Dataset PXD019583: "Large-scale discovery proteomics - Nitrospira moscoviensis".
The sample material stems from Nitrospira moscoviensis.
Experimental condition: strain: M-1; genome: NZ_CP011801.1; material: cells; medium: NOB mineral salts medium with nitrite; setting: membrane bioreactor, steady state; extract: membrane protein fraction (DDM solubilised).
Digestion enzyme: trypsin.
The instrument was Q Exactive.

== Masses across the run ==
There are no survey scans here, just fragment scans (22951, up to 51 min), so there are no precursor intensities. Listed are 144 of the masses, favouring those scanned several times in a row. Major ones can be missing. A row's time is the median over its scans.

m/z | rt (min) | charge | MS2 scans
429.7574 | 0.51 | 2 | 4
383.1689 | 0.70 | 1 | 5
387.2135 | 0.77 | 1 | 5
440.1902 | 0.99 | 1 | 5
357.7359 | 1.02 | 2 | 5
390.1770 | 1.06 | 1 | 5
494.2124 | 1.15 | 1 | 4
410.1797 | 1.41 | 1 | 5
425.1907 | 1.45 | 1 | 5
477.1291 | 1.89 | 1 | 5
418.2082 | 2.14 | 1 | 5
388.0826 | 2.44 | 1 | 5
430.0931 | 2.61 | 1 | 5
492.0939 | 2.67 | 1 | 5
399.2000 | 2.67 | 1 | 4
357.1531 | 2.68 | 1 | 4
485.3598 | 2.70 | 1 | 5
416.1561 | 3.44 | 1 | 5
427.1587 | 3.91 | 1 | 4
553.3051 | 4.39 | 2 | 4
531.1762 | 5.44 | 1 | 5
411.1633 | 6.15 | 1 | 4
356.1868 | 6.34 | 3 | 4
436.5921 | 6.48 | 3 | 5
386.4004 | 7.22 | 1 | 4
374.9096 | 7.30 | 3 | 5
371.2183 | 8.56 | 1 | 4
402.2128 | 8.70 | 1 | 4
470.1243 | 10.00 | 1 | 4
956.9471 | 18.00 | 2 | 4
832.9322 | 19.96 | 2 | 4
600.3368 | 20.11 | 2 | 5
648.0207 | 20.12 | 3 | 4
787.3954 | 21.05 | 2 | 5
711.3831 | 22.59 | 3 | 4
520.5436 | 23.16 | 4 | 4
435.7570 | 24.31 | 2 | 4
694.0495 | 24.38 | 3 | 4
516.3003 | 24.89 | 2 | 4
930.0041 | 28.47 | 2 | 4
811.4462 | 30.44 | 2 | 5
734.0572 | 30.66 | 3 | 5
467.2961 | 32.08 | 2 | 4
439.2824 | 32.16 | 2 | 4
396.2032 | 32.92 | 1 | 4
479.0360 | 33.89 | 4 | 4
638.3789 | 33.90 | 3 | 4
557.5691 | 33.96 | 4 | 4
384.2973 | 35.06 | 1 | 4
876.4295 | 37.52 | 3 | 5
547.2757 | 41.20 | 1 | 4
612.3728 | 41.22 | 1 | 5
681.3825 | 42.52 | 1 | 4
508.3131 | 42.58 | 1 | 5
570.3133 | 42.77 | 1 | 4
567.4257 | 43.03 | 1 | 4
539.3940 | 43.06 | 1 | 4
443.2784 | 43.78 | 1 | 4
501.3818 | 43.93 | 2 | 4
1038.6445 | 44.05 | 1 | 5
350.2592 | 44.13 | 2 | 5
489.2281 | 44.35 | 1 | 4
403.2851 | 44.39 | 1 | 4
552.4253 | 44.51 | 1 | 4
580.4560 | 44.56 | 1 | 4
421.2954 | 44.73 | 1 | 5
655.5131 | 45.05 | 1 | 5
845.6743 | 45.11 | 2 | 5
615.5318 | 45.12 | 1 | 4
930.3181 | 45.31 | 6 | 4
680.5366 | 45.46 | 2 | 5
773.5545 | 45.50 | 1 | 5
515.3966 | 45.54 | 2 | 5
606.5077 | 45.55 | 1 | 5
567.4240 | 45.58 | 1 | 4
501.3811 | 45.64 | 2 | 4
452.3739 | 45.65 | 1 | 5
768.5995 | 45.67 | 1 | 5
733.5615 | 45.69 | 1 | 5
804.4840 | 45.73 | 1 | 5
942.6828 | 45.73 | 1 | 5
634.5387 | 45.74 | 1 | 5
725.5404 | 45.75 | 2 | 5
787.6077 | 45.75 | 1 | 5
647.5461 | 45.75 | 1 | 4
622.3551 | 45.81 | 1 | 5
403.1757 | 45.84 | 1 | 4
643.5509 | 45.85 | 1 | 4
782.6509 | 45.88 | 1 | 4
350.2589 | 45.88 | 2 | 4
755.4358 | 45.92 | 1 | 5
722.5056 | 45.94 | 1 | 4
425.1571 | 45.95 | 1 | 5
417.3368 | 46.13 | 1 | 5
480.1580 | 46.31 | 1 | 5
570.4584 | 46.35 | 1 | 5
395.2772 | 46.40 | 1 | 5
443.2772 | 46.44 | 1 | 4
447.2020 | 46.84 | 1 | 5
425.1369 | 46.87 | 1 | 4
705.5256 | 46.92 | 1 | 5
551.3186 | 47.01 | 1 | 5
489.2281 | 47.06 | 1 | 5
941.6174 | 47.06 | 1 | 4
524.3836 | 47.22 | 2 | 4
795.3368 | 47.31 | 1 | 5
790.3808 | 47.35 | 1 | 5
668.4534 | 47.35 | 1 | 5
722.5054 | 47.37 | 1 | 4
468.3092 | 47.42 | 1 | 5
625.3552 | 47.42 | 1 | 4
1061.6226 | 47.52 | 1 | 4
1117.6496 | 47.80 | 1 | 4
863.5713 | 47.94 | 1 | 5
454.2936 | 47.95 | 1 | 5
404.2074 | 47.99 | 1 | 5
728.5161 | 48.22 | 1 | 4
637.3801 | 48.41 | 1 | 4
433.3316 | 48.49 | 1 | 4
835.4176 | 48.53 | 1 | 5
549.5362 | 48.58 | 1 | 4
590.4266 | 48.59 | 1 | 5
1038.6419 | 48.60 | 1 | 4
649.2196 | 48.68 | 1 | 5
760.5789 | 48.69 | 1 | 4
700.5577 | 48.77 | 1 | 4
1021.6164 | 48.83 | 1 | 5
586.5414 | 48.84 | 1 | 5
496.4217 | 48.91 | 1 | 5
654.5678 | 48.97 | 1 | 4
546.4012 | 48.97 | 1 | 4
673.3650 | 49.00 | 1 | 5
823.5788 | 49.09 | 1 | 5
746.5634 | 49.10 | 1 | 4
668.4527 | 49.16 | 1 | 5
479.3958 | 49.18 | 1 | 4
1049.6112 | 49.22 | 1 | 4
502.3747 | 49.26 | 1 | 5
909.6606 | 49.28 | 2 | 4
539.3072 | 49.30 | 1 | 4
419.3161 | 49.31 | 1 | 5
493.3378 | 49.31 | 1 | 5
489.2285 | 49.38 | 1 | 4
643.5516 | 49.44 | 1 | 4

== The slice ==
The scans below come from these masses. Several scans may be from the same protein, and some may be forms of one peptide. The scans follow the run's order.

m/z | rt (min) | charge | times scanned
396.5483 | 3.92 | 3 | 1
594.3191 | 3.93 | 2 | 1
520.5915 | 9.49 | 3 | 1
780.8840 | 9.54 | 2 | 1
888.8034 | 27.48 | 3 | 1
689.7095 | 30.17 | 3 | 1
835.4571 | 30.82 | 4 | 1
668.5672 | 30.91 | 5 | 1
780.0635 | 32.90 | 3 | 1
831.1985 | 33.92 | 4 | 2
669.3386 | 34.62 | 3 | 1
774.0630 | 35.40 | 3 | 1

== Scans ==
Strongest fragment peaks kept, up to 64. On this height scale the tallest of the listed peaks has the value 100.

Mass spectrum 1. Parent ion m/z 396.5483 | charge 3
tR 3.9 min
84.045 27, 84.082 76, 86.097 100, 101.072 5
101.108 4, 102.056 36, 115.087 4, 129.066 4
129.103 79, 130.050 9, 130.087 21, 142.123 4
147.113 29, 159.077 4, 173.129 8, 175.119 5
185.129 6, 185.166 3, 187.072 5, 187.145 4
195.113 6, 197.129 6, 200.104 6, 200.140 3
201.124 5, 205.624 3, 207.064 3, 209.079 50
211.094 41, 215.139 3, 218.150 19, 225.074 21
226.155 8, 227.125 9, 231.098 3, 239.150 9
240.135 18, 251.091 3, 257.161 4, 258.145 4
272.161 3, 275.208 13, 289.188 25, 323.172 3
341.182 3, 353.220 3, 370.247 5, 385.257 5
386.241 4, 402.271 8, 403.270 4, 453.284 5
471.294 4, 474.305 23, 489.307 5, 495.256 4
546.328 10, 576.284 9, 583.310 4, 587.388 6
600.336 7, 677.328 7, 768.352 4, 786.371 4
Assignments: y1 +K at 147.11, y2 +A at 218.15, y3 +A at 289.19, y4 +I at 402.27, y5 +S at 489.31, y6 +G at 546.33, b2 +PK at 226.16, b8 at 786.37, y1-H2O at 129.10, y1-NH3 at 130.09, y2-H2O at 200.14, y2-NH3 at 201.12, y3-NH3 at 272.16, y5-H2O at 471.29, b5-H2O at 495.26, b8-H2O at 768.35, internal-GSI-H2O at 240.14, internal-GSI at 258.15, immonium E-H2O at 84.05, immonium K-NH3 at 84.08, immonium L/I at 86.10, immonium K at 101.11, immonium E at 102.06
Proposed sequence: PKTGEEGSIAAK [secure, 99%]

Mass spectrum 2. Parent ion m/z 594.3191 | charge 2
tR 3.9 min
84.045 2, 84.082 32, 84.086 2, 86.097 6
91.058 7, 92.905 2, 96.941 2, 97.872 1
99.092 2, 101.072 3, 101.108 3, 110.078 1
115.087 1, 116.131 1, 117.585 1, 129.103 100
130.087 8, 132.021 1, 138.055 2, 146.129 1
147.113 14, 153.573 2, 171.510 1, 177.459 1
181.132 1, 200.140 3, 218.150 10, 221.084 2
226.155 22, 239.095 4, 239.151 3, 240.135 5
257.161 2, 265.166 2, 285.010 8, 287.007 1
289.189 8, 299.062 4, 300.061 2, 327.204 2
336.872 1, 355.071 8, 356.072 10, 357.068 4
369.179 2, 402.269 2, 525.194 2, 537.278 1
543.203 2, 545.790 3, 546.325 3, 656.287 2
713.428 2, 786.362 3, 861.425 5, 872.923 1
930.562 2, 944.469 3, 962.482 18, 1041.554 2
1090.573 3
The same neutral mass as scan 1, in a different charge state and at about the same time. Recurring here: that scan's b2, b8, y1, y2, y3, y4 and y6.
Assignments: y1 +K at 147.11, y2 +A at 218.15, y3 +A at 289.19, y4 +I at 402.27, y6 +GS at 546.33, y9 +GEE at 861.43, y10 +T at 962.48, y11 +K at 1090.57, y11²⁺ at 545.79, b2 +PK at 226.16, b3 +T at 327.20, b8 at 786.36, y1-H2O at 129.10, y1-NH3 at 130.09, y2-H2O at 200.14, y10-H2O at 944.47, y11-NH3²⁺ at 537.28, immonium E-H2O at 84.05, immonium K-NH3 at 84.08, immonium L/I at 86.10, immonium K at 101.11
Proposed sequence: PKTGEEGSIAAK [secure, 99%]

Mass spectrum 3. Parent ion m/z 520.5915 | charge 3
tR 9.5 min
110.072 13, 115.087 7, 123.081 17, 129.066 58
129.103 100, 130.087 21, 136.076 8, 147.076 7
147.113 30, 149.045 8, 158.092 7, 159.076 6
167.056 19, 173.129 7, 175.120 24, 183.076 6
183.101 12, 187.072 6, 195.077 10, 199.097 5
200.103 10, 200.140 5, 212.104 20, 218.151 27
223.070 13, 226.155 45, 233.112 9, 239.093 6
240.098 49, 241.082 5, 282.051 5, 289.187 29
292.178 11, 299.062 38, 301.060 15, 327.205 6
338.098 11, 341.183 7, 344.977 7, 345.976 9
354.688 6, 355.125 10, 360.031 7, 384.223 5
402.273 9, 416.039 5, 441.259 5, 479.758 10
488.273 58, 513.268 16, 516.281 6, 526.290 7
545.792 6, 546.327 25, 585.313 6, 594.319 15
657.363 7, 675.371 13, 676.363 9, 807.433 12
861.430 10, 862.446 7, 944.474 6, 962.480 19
Against scan 2, the neutral mass is about 372.13 Da heavier. The peaks in common include scan 2's y1, y2, y3, y4, y6, y9, y10 and y11²⁺.
Assignments: y1 +K at 147.11, y2 +A at 218.15, y3 +A at 289.19, y4 +I at 402.27, y6 +GS at 546.33, y7 +E at 675.37, y9 +GE at 861.43, y10 +T at 962.48, y11²⁺ +K at 545.79, y12²⁺ +P at 594.32, y1-H2O at 129.10, y1-NH3 at 130.09, y2-H2O at 200.14, y7-H2O at 657.36, y10-H2O at 944.47, y12-H2O²⁺ at 585.31, b2-H2O at 240.10, b2-NH3 at 241.08, b3-H2O at 355.13, internal-PKT at 327.21, internal-DPK at 341.18, internal-PKTG at 384.22, internal-PKTGE at 513.27
Proposed sequence: EQDPKTGEEGSIAAK [secure, 99%]

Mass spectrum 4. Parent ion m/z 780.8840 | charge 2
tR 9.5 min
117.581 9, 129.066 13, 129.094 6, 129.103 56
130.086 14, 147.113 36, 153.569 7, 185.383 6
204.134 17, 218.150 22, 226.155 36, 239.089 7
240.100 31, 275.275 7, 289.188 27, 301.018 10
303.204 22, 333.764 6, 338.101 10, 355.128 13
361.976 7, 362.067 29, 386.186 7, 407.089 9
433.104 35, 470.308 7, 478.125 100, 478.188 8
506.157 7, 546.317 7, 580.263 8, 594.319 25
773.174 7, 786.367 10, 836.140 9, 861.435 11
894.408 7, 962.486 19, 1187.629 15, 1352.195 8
Assignments: y1 +K at 147.11, y2 +A at 218.15, y3 +A at 289.19, y9 at 861.44, y10 +T at 962.49, y12 +PK at 1187.63, y12²⁺ at 594.32, y1-H2O at 129.10, y1-NH3 at 130.09, b2-H2O at 240.10, b3-H2O at 355.13
Proposed sequence: EQDPKTGEEGSIAAK via the M+1 peak [secure, 99%]

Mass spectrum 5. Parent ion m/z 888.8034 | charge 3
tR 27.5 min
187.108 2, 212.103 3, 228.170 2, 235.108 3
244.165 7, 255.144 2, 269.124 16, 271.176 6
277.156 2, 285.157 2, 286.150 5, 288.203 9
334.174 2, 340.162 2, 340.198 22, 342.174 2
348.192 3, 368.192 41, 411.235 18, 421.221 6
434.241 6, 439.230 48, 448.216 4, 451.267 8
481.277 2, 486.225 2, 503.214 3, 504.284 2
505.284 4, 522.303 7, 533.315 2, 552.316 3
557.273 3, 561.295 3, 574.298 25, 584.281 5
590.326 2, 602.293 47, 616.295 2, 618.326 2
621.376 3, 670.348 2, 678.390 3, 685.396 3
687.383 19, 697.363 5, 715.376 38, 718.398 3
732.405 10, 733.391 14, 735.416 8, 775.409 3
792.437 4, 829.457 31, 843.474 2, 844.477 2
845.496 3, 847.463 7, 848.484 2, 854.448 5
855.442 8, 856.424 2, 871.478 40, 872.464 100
Assignments: y2 +PK at 244.17, y5 +EQD at 616.30, b2 +SV at 187.11, b7 at 685.40, b14²⁺ at 733.39
Proposed sequence: SVAEGKLPWAPTEVNIDIKEQDPK [uncertain, 55%]

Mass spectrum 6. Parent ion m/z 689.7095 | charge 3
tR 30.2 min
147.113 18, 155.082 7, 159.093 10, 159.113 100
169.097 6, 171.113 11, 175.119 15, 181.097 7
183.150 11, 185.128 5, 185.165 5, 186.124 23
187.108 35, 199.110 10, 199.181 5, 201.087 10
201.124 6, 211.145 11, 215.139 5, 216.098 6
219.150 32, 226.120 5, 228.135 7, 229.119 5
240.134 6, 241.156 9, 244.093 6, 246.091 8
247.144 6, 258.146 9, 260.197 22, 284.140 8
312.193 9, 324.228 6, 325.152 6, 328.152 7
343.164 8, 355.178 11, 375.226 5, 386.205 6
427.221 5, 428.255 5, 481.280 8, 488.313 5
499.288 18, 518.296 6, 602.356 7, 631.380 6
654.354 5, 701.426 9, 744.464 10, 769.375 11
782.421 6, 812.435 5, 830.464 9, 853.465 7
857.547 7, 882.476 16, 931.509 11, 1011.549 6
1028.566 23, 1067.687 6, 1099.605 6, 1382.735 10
Assignments: y1 +K at 147.11, y2 +I at 260.20, y3 +D at 375.23, y4 +I at 488.31, y5 +N at 602.36, y6 +V at 701.43, y7 +E at 830.46, y8 +T at 931.51, y9 +P at 1028.57, y10 +A at 1099.61, y12 +PW at 1382.74, b2 +SV at 187.11, b3 +A at 258.15, y9-NH3 at 1011.55, b2-H2O at 169.10, b3-H2O at 240.13, a2 at 159.11, internal-VA at 171.11, internal-PT-H2O at 181.10, internal-LP-CO at 183.15, internal-GK at 186.12, internal-PT at 199.11, internal-AE at 201.09, internal-EV-CO at 201.12, internal-LP at 211.15, internal-NI at 228.14, internal-EV at 229.12, internal-PW at 284.14, internal-EVN-H2O at 325.15, internal-PTE at 328.15, internal-EVN at 343.16, internal-PWA at 355.18, internal-AEGK at 386.21, internal-PTEV at 427.22, internal-EGKL at 428.26, immonium W at 159.09
Proposed sequence: SVAEGKLPWAPTEVNIDIK [secure, 99%]

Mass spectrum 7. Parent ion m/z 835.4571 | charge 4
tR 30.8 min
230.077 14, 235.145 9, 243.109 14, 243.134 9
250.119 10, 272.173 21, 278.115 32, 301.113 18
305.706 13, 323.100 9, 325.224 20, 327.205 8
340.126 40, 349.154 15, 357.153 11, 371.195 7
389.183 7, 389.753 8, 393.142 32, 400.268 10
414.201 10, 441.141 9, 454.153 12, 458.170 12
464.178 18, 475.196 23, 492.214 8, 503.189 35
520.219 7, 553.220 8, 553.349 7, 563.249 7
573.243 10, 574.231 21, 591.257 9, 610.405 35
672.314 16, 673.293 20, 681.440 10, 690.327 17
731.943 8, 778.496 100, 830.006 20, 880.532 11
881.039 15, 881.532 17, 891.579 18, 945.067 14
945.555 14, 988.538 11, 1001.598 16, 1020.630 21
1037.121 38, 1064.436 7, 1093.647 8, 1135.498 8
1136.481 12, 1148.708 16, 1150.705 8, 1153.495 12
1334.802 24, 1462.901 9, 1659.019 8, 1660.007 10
Assignments: y2 +PR at 272.17, y3 +K at 400.27, y5 +PI at 610.41, y5²⁺ at 305.71, y6 +A at 681.44, y7 +P at 778.50, y7²⁺ at 389.75, y8 +L at 891.58, y9 +E at 1020.63, y10 +K at 1148.71, y11 +W at 1334.80, y12 +K at 1462.90, y12²⁺ at 731.94, y14 +PV at 1659.02, y14²⁺ at 830.01, y15²⁺ +T at 880.53, y16²⁺ +E at 945.07, y17²⁺ +I at 1001.60, y18²⁺ +A at 1037.12, y19²⁺ +I at 1093.65, b2 +QN at 243.11, b3 +N at 357.15, b4 +Y at 520.22, b5 +A at 591.26, b6 +V at 690.33, b10 at 1153.50, b3-NH3 at 340.13, b4-NH3 at 503.19, b5-H2O at 573.24, b5-NH3 at 574.23, b6-H2O at 672.31, b6-NH3 at 673.29, b9-H2O at 1064.44, b10-H2O at 1135.50, b10-NH3 at 1136.48, internal-ND at 230.08, internal-IE at 243.13, internal-NY-CO at 250.12, internal-NY at 278.12, internal-NDA at 301.11, internal-PVK at 325.22, internal-NYA at 349.15, internal-DAIA at 371.20, internal-YND at 393.14, internal-NDAI at 414.20, internal-YNDA at 464.18, internal-VYND at 492.21, y15²⁺ iso1 at 881.04
Proposed sequence: QNNYAVYNDAIAIETPVKWKELPAPIKPR [secure, 99%]

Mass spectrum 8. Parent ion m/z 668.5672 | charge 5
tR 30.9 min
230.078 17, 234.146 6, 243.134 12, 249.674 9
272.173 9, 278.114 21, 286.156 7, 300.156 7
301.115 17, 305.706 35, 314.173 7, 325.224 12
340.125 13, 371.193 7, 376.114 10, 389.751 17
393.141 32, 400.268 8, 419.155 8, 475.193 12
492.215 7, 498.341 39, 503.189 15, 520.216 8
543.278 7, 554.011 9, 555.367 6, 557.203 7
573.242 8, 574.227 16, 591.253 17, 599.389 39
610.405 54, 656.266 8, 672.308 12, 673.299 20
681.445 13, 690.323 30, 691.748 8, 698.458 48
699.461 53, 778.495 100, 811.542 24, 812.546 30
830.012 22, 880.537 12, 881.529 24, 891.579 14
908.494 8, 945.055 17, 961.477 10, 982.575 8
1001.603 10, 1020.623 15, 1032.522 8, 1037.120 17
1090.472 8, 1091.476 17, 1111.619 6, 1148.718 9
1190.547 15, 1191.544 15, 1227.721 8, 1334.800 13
Same neutral mass as scan 7, at another charge and at about the same time. The peaks in common include that scan's y9, y10, y11, y14²⁺, y15²⁺, y16²⁺, y17²⁺ and y18²⁺.
Assignments: y2 +PR at 272.17, y3 +K at 400.27, y5 +PI at 610.41, y5²⁺ at 305.71, y6 +A at 681.45, y7 +P at 778.50, y7²⁺ at 389.75, y8 +L at 891.58, y9 +E at 1020.62, y10 +K at 1148.72, y11 +W at 1334.80, y14²⁺ +PVK at 830.01, y15²⁺ +T at 880.54, y16²⁺ +E at 945.06, y17²⁺ +I at 1001.60, y18²⁺ +A at 1037.12, y18³⁺ at 691.75, b4 at 520.22, b5 +A at 591.25, b6 +V at 690.32, b3-NH3 at 340.13, b4-NH3 at 503.19, b5-H2O at 573.24, b5-NH3 at 574.23, b6-H2O at 672.31, b6-NH3 at 673.30, internal-ND at 230.08, internal-IE at 243.13, internal-NY at 278.11, internal-DAI at 300.16, internal-NDA at 301.12, internal-AIE at 314.17, internal-PVK at 325.22, internal-DAIA at 371.19, internal-YND at 393.14
Proposed sequence: QNNYAVYNDAIAIETPVKWKELPAPIKPR [secure, 99%]
Probable co-eluting peptide: SVEEAMKADEVIVTPLIR, 3+, precursor 667.37. Ions: y4 at 498.34, y5 at 599.39, y6 at 698.46, y7 at 811.54, b10 at 1090.47

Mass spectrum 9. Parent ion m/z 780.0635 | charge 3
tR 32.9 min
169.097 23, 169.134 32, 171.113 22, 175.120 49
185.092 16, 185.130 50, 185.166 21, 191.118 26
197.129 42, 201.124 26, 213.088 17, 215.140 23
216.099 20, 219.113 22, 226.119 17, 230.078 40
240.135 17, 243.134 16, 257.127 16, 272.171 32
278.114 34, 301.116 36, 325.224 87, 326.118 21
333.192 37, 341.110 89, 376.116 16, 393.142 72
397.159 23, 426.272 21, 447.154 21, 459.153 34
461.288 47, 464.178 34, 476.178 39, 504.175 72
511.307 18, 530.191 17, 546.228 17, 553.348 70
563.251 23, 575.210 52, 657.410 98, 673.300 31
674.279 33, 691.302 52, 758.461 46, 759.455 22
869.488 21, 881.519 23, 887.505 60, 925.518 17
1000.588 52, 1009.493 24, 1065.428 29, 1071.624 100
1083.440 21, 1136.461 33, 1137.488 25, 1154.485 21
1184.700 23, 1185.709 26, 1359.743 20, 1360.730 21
Assignments: y2 +WK at 333.19, y3 +K at 461.29, y5 +PV at 657.41, y6 +T at 758.46, y7 +E at 887.51, y8 +I at 1000.59, y9 +A at 1071.62, y10 +I at 1184.70, b6 at 691.30, b9 +YND at 1083.44, b10 +A at 1154.49, y4-NH3²⁺ at 272.17, y7-H2O at 869.49, b3-NH3 at 341.11, b4-NH3 at 504.18, b5-NH3 at 575.21, b6-H2O at 673.30, b6-NH3 at 674.28, b9-H2O at 1065.43, b10-H2O at 1136.46, a2 at 216.10, internal-PV-CO at 169.13, internal-AV at 171.11, internal-AI at 185.13, internal-PV at 197.13, internal-IE-CO at 215.14, internal-N[Deamidated]N at 230.08, internal-IE at 243.13, internal-NY at 278.11, internal-NDA at 301.12, internal-PVK at 325.22, internal-N[Deamidated]NY at 393.14, internal-TPVK at 426.27, internal-N[Deamidated]NYA at 464.18, internal-PVKW at 511.31, y10 iso1 at 1185.71
Proposed sequence: QN[Deamidated]NYAVYNDAIAIETPVKWK [uncertain, 50%] / QNN[Deamidated]YAVYNDAIAIETPVKWK [uncertain, 45%]
Same sequence; the site is what is uncertain.

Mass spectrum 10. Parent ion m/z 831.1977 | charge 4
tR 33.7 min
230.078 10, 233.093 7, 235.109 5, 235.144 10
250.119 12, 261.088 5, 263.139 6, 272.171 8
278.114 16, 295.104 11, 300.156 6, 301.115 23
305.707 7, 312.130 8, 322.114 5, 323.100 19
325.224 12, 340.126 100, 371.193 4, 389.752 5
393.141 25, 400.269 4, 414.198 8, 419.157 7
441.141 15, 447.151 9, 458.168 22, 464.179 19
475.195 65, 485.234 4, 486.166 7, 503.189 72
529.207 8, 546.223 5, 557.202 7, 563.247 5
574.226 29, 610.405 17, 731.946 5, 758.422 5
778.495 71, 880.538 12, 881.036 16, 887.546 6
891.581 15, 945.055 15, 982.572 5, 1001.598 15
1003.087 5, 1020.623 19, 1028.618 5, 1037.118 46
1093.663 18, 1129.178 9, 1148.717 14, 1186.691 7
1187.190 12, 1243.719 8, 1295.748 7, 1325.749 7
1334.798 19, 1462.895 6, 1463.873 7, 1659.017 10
Relative to scan 7, the neutral mass is about 17.04 Da lighter. Recurring here: that scan's y12, y12²⁺, y14, y15²⁺, y16²⁺, y17²⁺, y18²⁺ and y19²⁺. Shifted by that mass: that scan's b4 to 503.19, b5 to 574.23.
Assignments: y2 +PR at 272.17, y3 +K at 400.27, y5 +PI at 610.41, y5²⁺ at 305.71, y7 +PA at 778.50, y7²⁺ at 389.75, y8 +L at 891.58, y9 +E at 1020.62, y10 +K at 1148.72, y11 +W at 1334.80, y12 +K at 1462.90, y12²⁺ at 731.95, y14 +PV at 1659.02, y15²⁺ +T at 880.54, y16²⁺ +E at 945.06, y17²⁺ +I at 1001.60, y18²⁺ +A at 1037.12, y19²⁺ +I at 1093.66, y20²⁺ +A at 1129.18, y21²⁺ +D at 1186.69, y22²⁺ +N at 1243.72, b3 +[Gln->pyro-Glu]-QNN at 340.13, b4 +Y at 503.19, b5 +A at 574.23, b3-H2O at 322.11, b3-NH3 at 323.10, b4-NH3 at 486.17, b5-NH3 at 557.20, a3 at 312.13, a4 at 475.20, internal-ND at 230.08, internal-YA at 235.11, internal-VY-CO at 235.14, internal-NY-CO at 250.12, internal-VY at 263.14, internal-NY at 278.11, internal-DAI at 300.16, internal-NDA at 301.12, internal-PVK at 325.22, internal-DAIA at 371.19, internal-YND at 393.14, internal-NDAI at 414.20, internal-YNDA at 464.18, y15²⁺ iso1 at 881.04, y21²⁺ iso1 at 1187.19
Proposed sequence: [Gln->pyro-Glu]-QNNYAVYNDAIAIETPVKWKELPAPIKPR [secure, 99%]

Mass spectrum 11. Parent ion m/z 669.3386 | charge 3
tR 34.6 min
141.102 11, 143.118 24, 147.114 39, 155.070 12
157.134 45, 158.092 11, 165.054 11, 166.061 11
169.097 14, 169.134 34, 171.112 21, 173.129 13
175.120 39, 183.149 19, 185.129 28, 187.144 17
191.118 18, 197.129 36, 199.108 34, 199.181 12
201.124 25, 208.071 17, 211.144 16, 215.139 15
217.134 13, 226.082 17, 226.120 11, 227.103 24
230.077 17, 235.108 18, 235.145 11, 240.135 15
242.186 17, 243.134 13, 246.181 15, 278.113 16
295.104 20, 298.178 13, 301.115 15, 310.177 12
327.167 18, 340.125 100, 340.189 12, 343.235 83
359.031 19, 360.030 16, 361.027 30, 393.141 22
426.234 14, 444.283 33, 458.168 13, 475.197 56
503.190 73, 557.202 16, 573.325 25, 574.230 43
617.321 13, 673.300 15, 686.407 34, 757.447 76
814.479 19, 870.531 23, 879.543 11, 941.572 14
Compared with scan 10, the neutral mass is about 1315.77 Da lighter. Shared peaks include scan 10's b3, b4 and b5.
Assignments: y1 +K at 147.11, y2 +V at 246.18, y3 +P at 343.24, y4 +T at 444.28, y5 +E at 573.33, y6 +I at 686.41, y7 +A at 757.45, y8 +I at 870.53, y9 +A at 941.57, b2 +[Gln->pyro-Glu]-QN at 226.08, b3 +N at 340.13, b4 +Y at 503.19, b5 +A at 574.23, b6 +V at 673.30, b2-H2O at 208.07, b5-NH3 at 557.20, a4 at 475.20, internal-AV-CO at 143.12, internal-AI-CO at 157.13, internal-PV-CO at 169.13, internal-AV at 171.11, internal-AI at 185.13, internal-PV at 197.13, internal-TP at 199.11, internal-IE-CO at 215.14, internal-ND at 230.08, internal-YA at 235.11, internal-IE at 243.13, internal-NY at 278.11, internal-TPV at 298.18, internal-NDA at 301.12, internal-YND at 393.14
Proposed sequence: [Gln->pyro-Glu]-QNNYAVYNDAIAIETPVK [secure, 99%]

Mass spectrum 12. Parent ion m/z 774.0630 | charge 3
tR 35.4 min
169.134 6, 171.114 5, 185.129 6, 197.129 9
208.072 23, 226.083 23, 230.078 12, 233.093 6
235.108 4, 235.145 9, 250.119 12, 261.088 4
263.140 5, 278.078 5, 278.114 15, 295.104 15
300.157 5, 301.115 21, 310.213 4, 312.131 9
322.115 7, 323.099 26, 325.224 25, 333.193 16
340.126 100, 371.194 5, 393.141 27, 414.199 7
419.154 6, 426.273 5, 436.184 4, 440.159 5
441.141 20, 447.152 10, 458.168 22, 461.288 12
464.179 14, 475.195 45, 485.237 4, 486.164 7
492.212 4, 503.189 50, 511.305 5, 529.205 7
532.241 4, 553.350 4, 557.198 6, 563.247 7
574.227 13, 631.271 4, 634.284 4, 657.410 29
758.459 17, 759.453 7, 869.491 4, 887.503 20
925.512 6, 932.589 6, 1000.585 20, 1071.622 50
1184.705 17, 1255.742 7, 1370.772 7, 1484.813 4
Relative to scan 11, this peptide measures about 314.17 Da heavier. The peaks in common include that scan's b2, b3, b4 and b5. Shifted by that mass: that scan's y1 to 461.29 (y3 here), y3 to 657.41 (y5 here), y4 to 758.46 (y6 here), y5 to 887.50 (y7 here), y6 to 1000.59 (y8 here).
Assignments: y2 +WK at 333.19, y3 +K at 461.29, y5 +PV at 657.41, y6 +T at 758.46, y7 +E at 887.50, y8 +I at 1000.59, y9 +A at 1071.62, y10 +I at 1184.71, y11 +A at 1255.74, y12 +D at 1370.77, y13 +N at 1484.81, b2 +[Gln->pyro-Glu]-QN at 226.08, b3 +N at 340.13, b4 +Y at 503.19, b5 +A at 574.23, y7-H2O at 869.49, b2-H2O at 208.07, b3-H2O at 322.12, b3-NH3 at 323.10, b4-NH3 at 486.16, b5-NH3 at 557.20, a3 at 312.13, a4 at 475.20, internal-PV-CO at 169.13, internal-AV at 171.11, internal-AI at 185.13, internal-PV at 197.13, internal-ND at 230.08, internal-YA at 235.11, internal-VY-CO at 235.15, internal-NY-CO at 250.12, internal-VY at 263.14, internal-NY at 278.11, internal-DAI at 300.16, internal-NDA at 301.12, internal-PVK at 325.22, internal-DAIA at 371.19, internal-YND at 393.14, internal-NDAI at 414.20, internal-TPVK at 426.27, internal-YNDA at 464.18, internal-VYND at 492.21, internal-PVKW at 511.31
Proposed sequence: [Gln->pyro-Glu]-QNNYAVYNDAIAIETPVKWK [secure, 99%]

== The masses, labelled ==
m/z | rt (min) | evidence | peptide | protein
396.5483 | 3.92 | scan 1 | PKTGEEGSIAAK | Putative Nitrite oxidoreductase, cytochrome c containing membrane subunit (A0A0K2GHE3)
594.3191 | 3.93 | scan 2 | PKTGEEGSIAAK | Putative Nitrite oxidoreductase, cytochrome c containing membrane subunit (A0A0K2GHE3)
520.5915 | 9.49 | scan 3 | EQDPKTGEEGSIAAK | Putative Nitrite oxidoreductase, cytochrome c containing membrane subunit (A0A0K2GHE3)
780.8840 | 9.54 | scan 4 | EQDPKTGEEGSIAAK via the M+1 peak | Putative Nitrite oxidoreductase, cytochrome c containing membrane subunit (A0A0K2GHE3)
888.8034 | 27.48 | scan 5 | SVAEGKLPWAPTEVNIDIKEQDPK (uncertain) | Putative Nitrite oxidoreductase, cytochrome c containing membrane subunit (A0A0K2GHE3), if the peptide is right
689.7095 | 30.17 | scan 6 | SVAEGKLPWAPTEVNIDIK | Putative Nitrite oxidoreductase, cytochrome c containing membrane subunit (A0A0K2GHE3)
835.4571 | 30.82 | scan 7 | QNNYAVYNDAIAIETPVKWKELPAPIKPR | Putative Nitrite oxidoreductase, cytochrome c containing membrane subunit (A0A0K2GHE3)
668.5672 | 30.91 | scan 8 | QNNYAVYNDAIAIETPVKWKELPAPIKPR | Putative Nitrite oxidoreductase, cytochrome c containing membrane subunit (A0A0K2GHE3)
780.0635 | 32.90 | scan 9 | QN[Deamidated]NYAVYNDAIAIETPVKWK (site uncertain) | Putative Nitrite oxidoreductase, cytochrome c containing membrane subunit (A0A0K2GHE3)
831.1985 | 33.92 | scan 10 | [Gln->pyro-Glu]-QNNYAVYNDAIAIETPVKWKELPAPIKPR | Putative Nitrite oxidoreductase, cytochrome c containing membrane subunit (A0A0K2GHE3)
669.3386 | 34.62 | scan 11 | [Gln->pyro-Glu]-QNNYAVYNDAIAIETPVK | Putative Nitrite oxidoreductase, cytochrome c containing membrane subunit (A0A0K2GHE3)
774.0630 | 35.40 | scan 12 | [Gln->pyro-Glu]-QNNYAVYNDAIAIETPVKWK | Putative Nitrite oxidoreductase, cytochrome c containing membrane subunit (A0A0K2GHE3)

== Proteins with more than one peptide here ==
- Scans 1, 2, 3, 4, 6, 7, 8, 9, 10, 11 and 12: 6 peptides of Putative Nitrite oxidoreductase, cytochrome c containing membrane subunit (NITMOv2_3640, A0A0K2GHE3). These scans cover residues 378-440 of its 591 residues. Scan 5 may belong here too.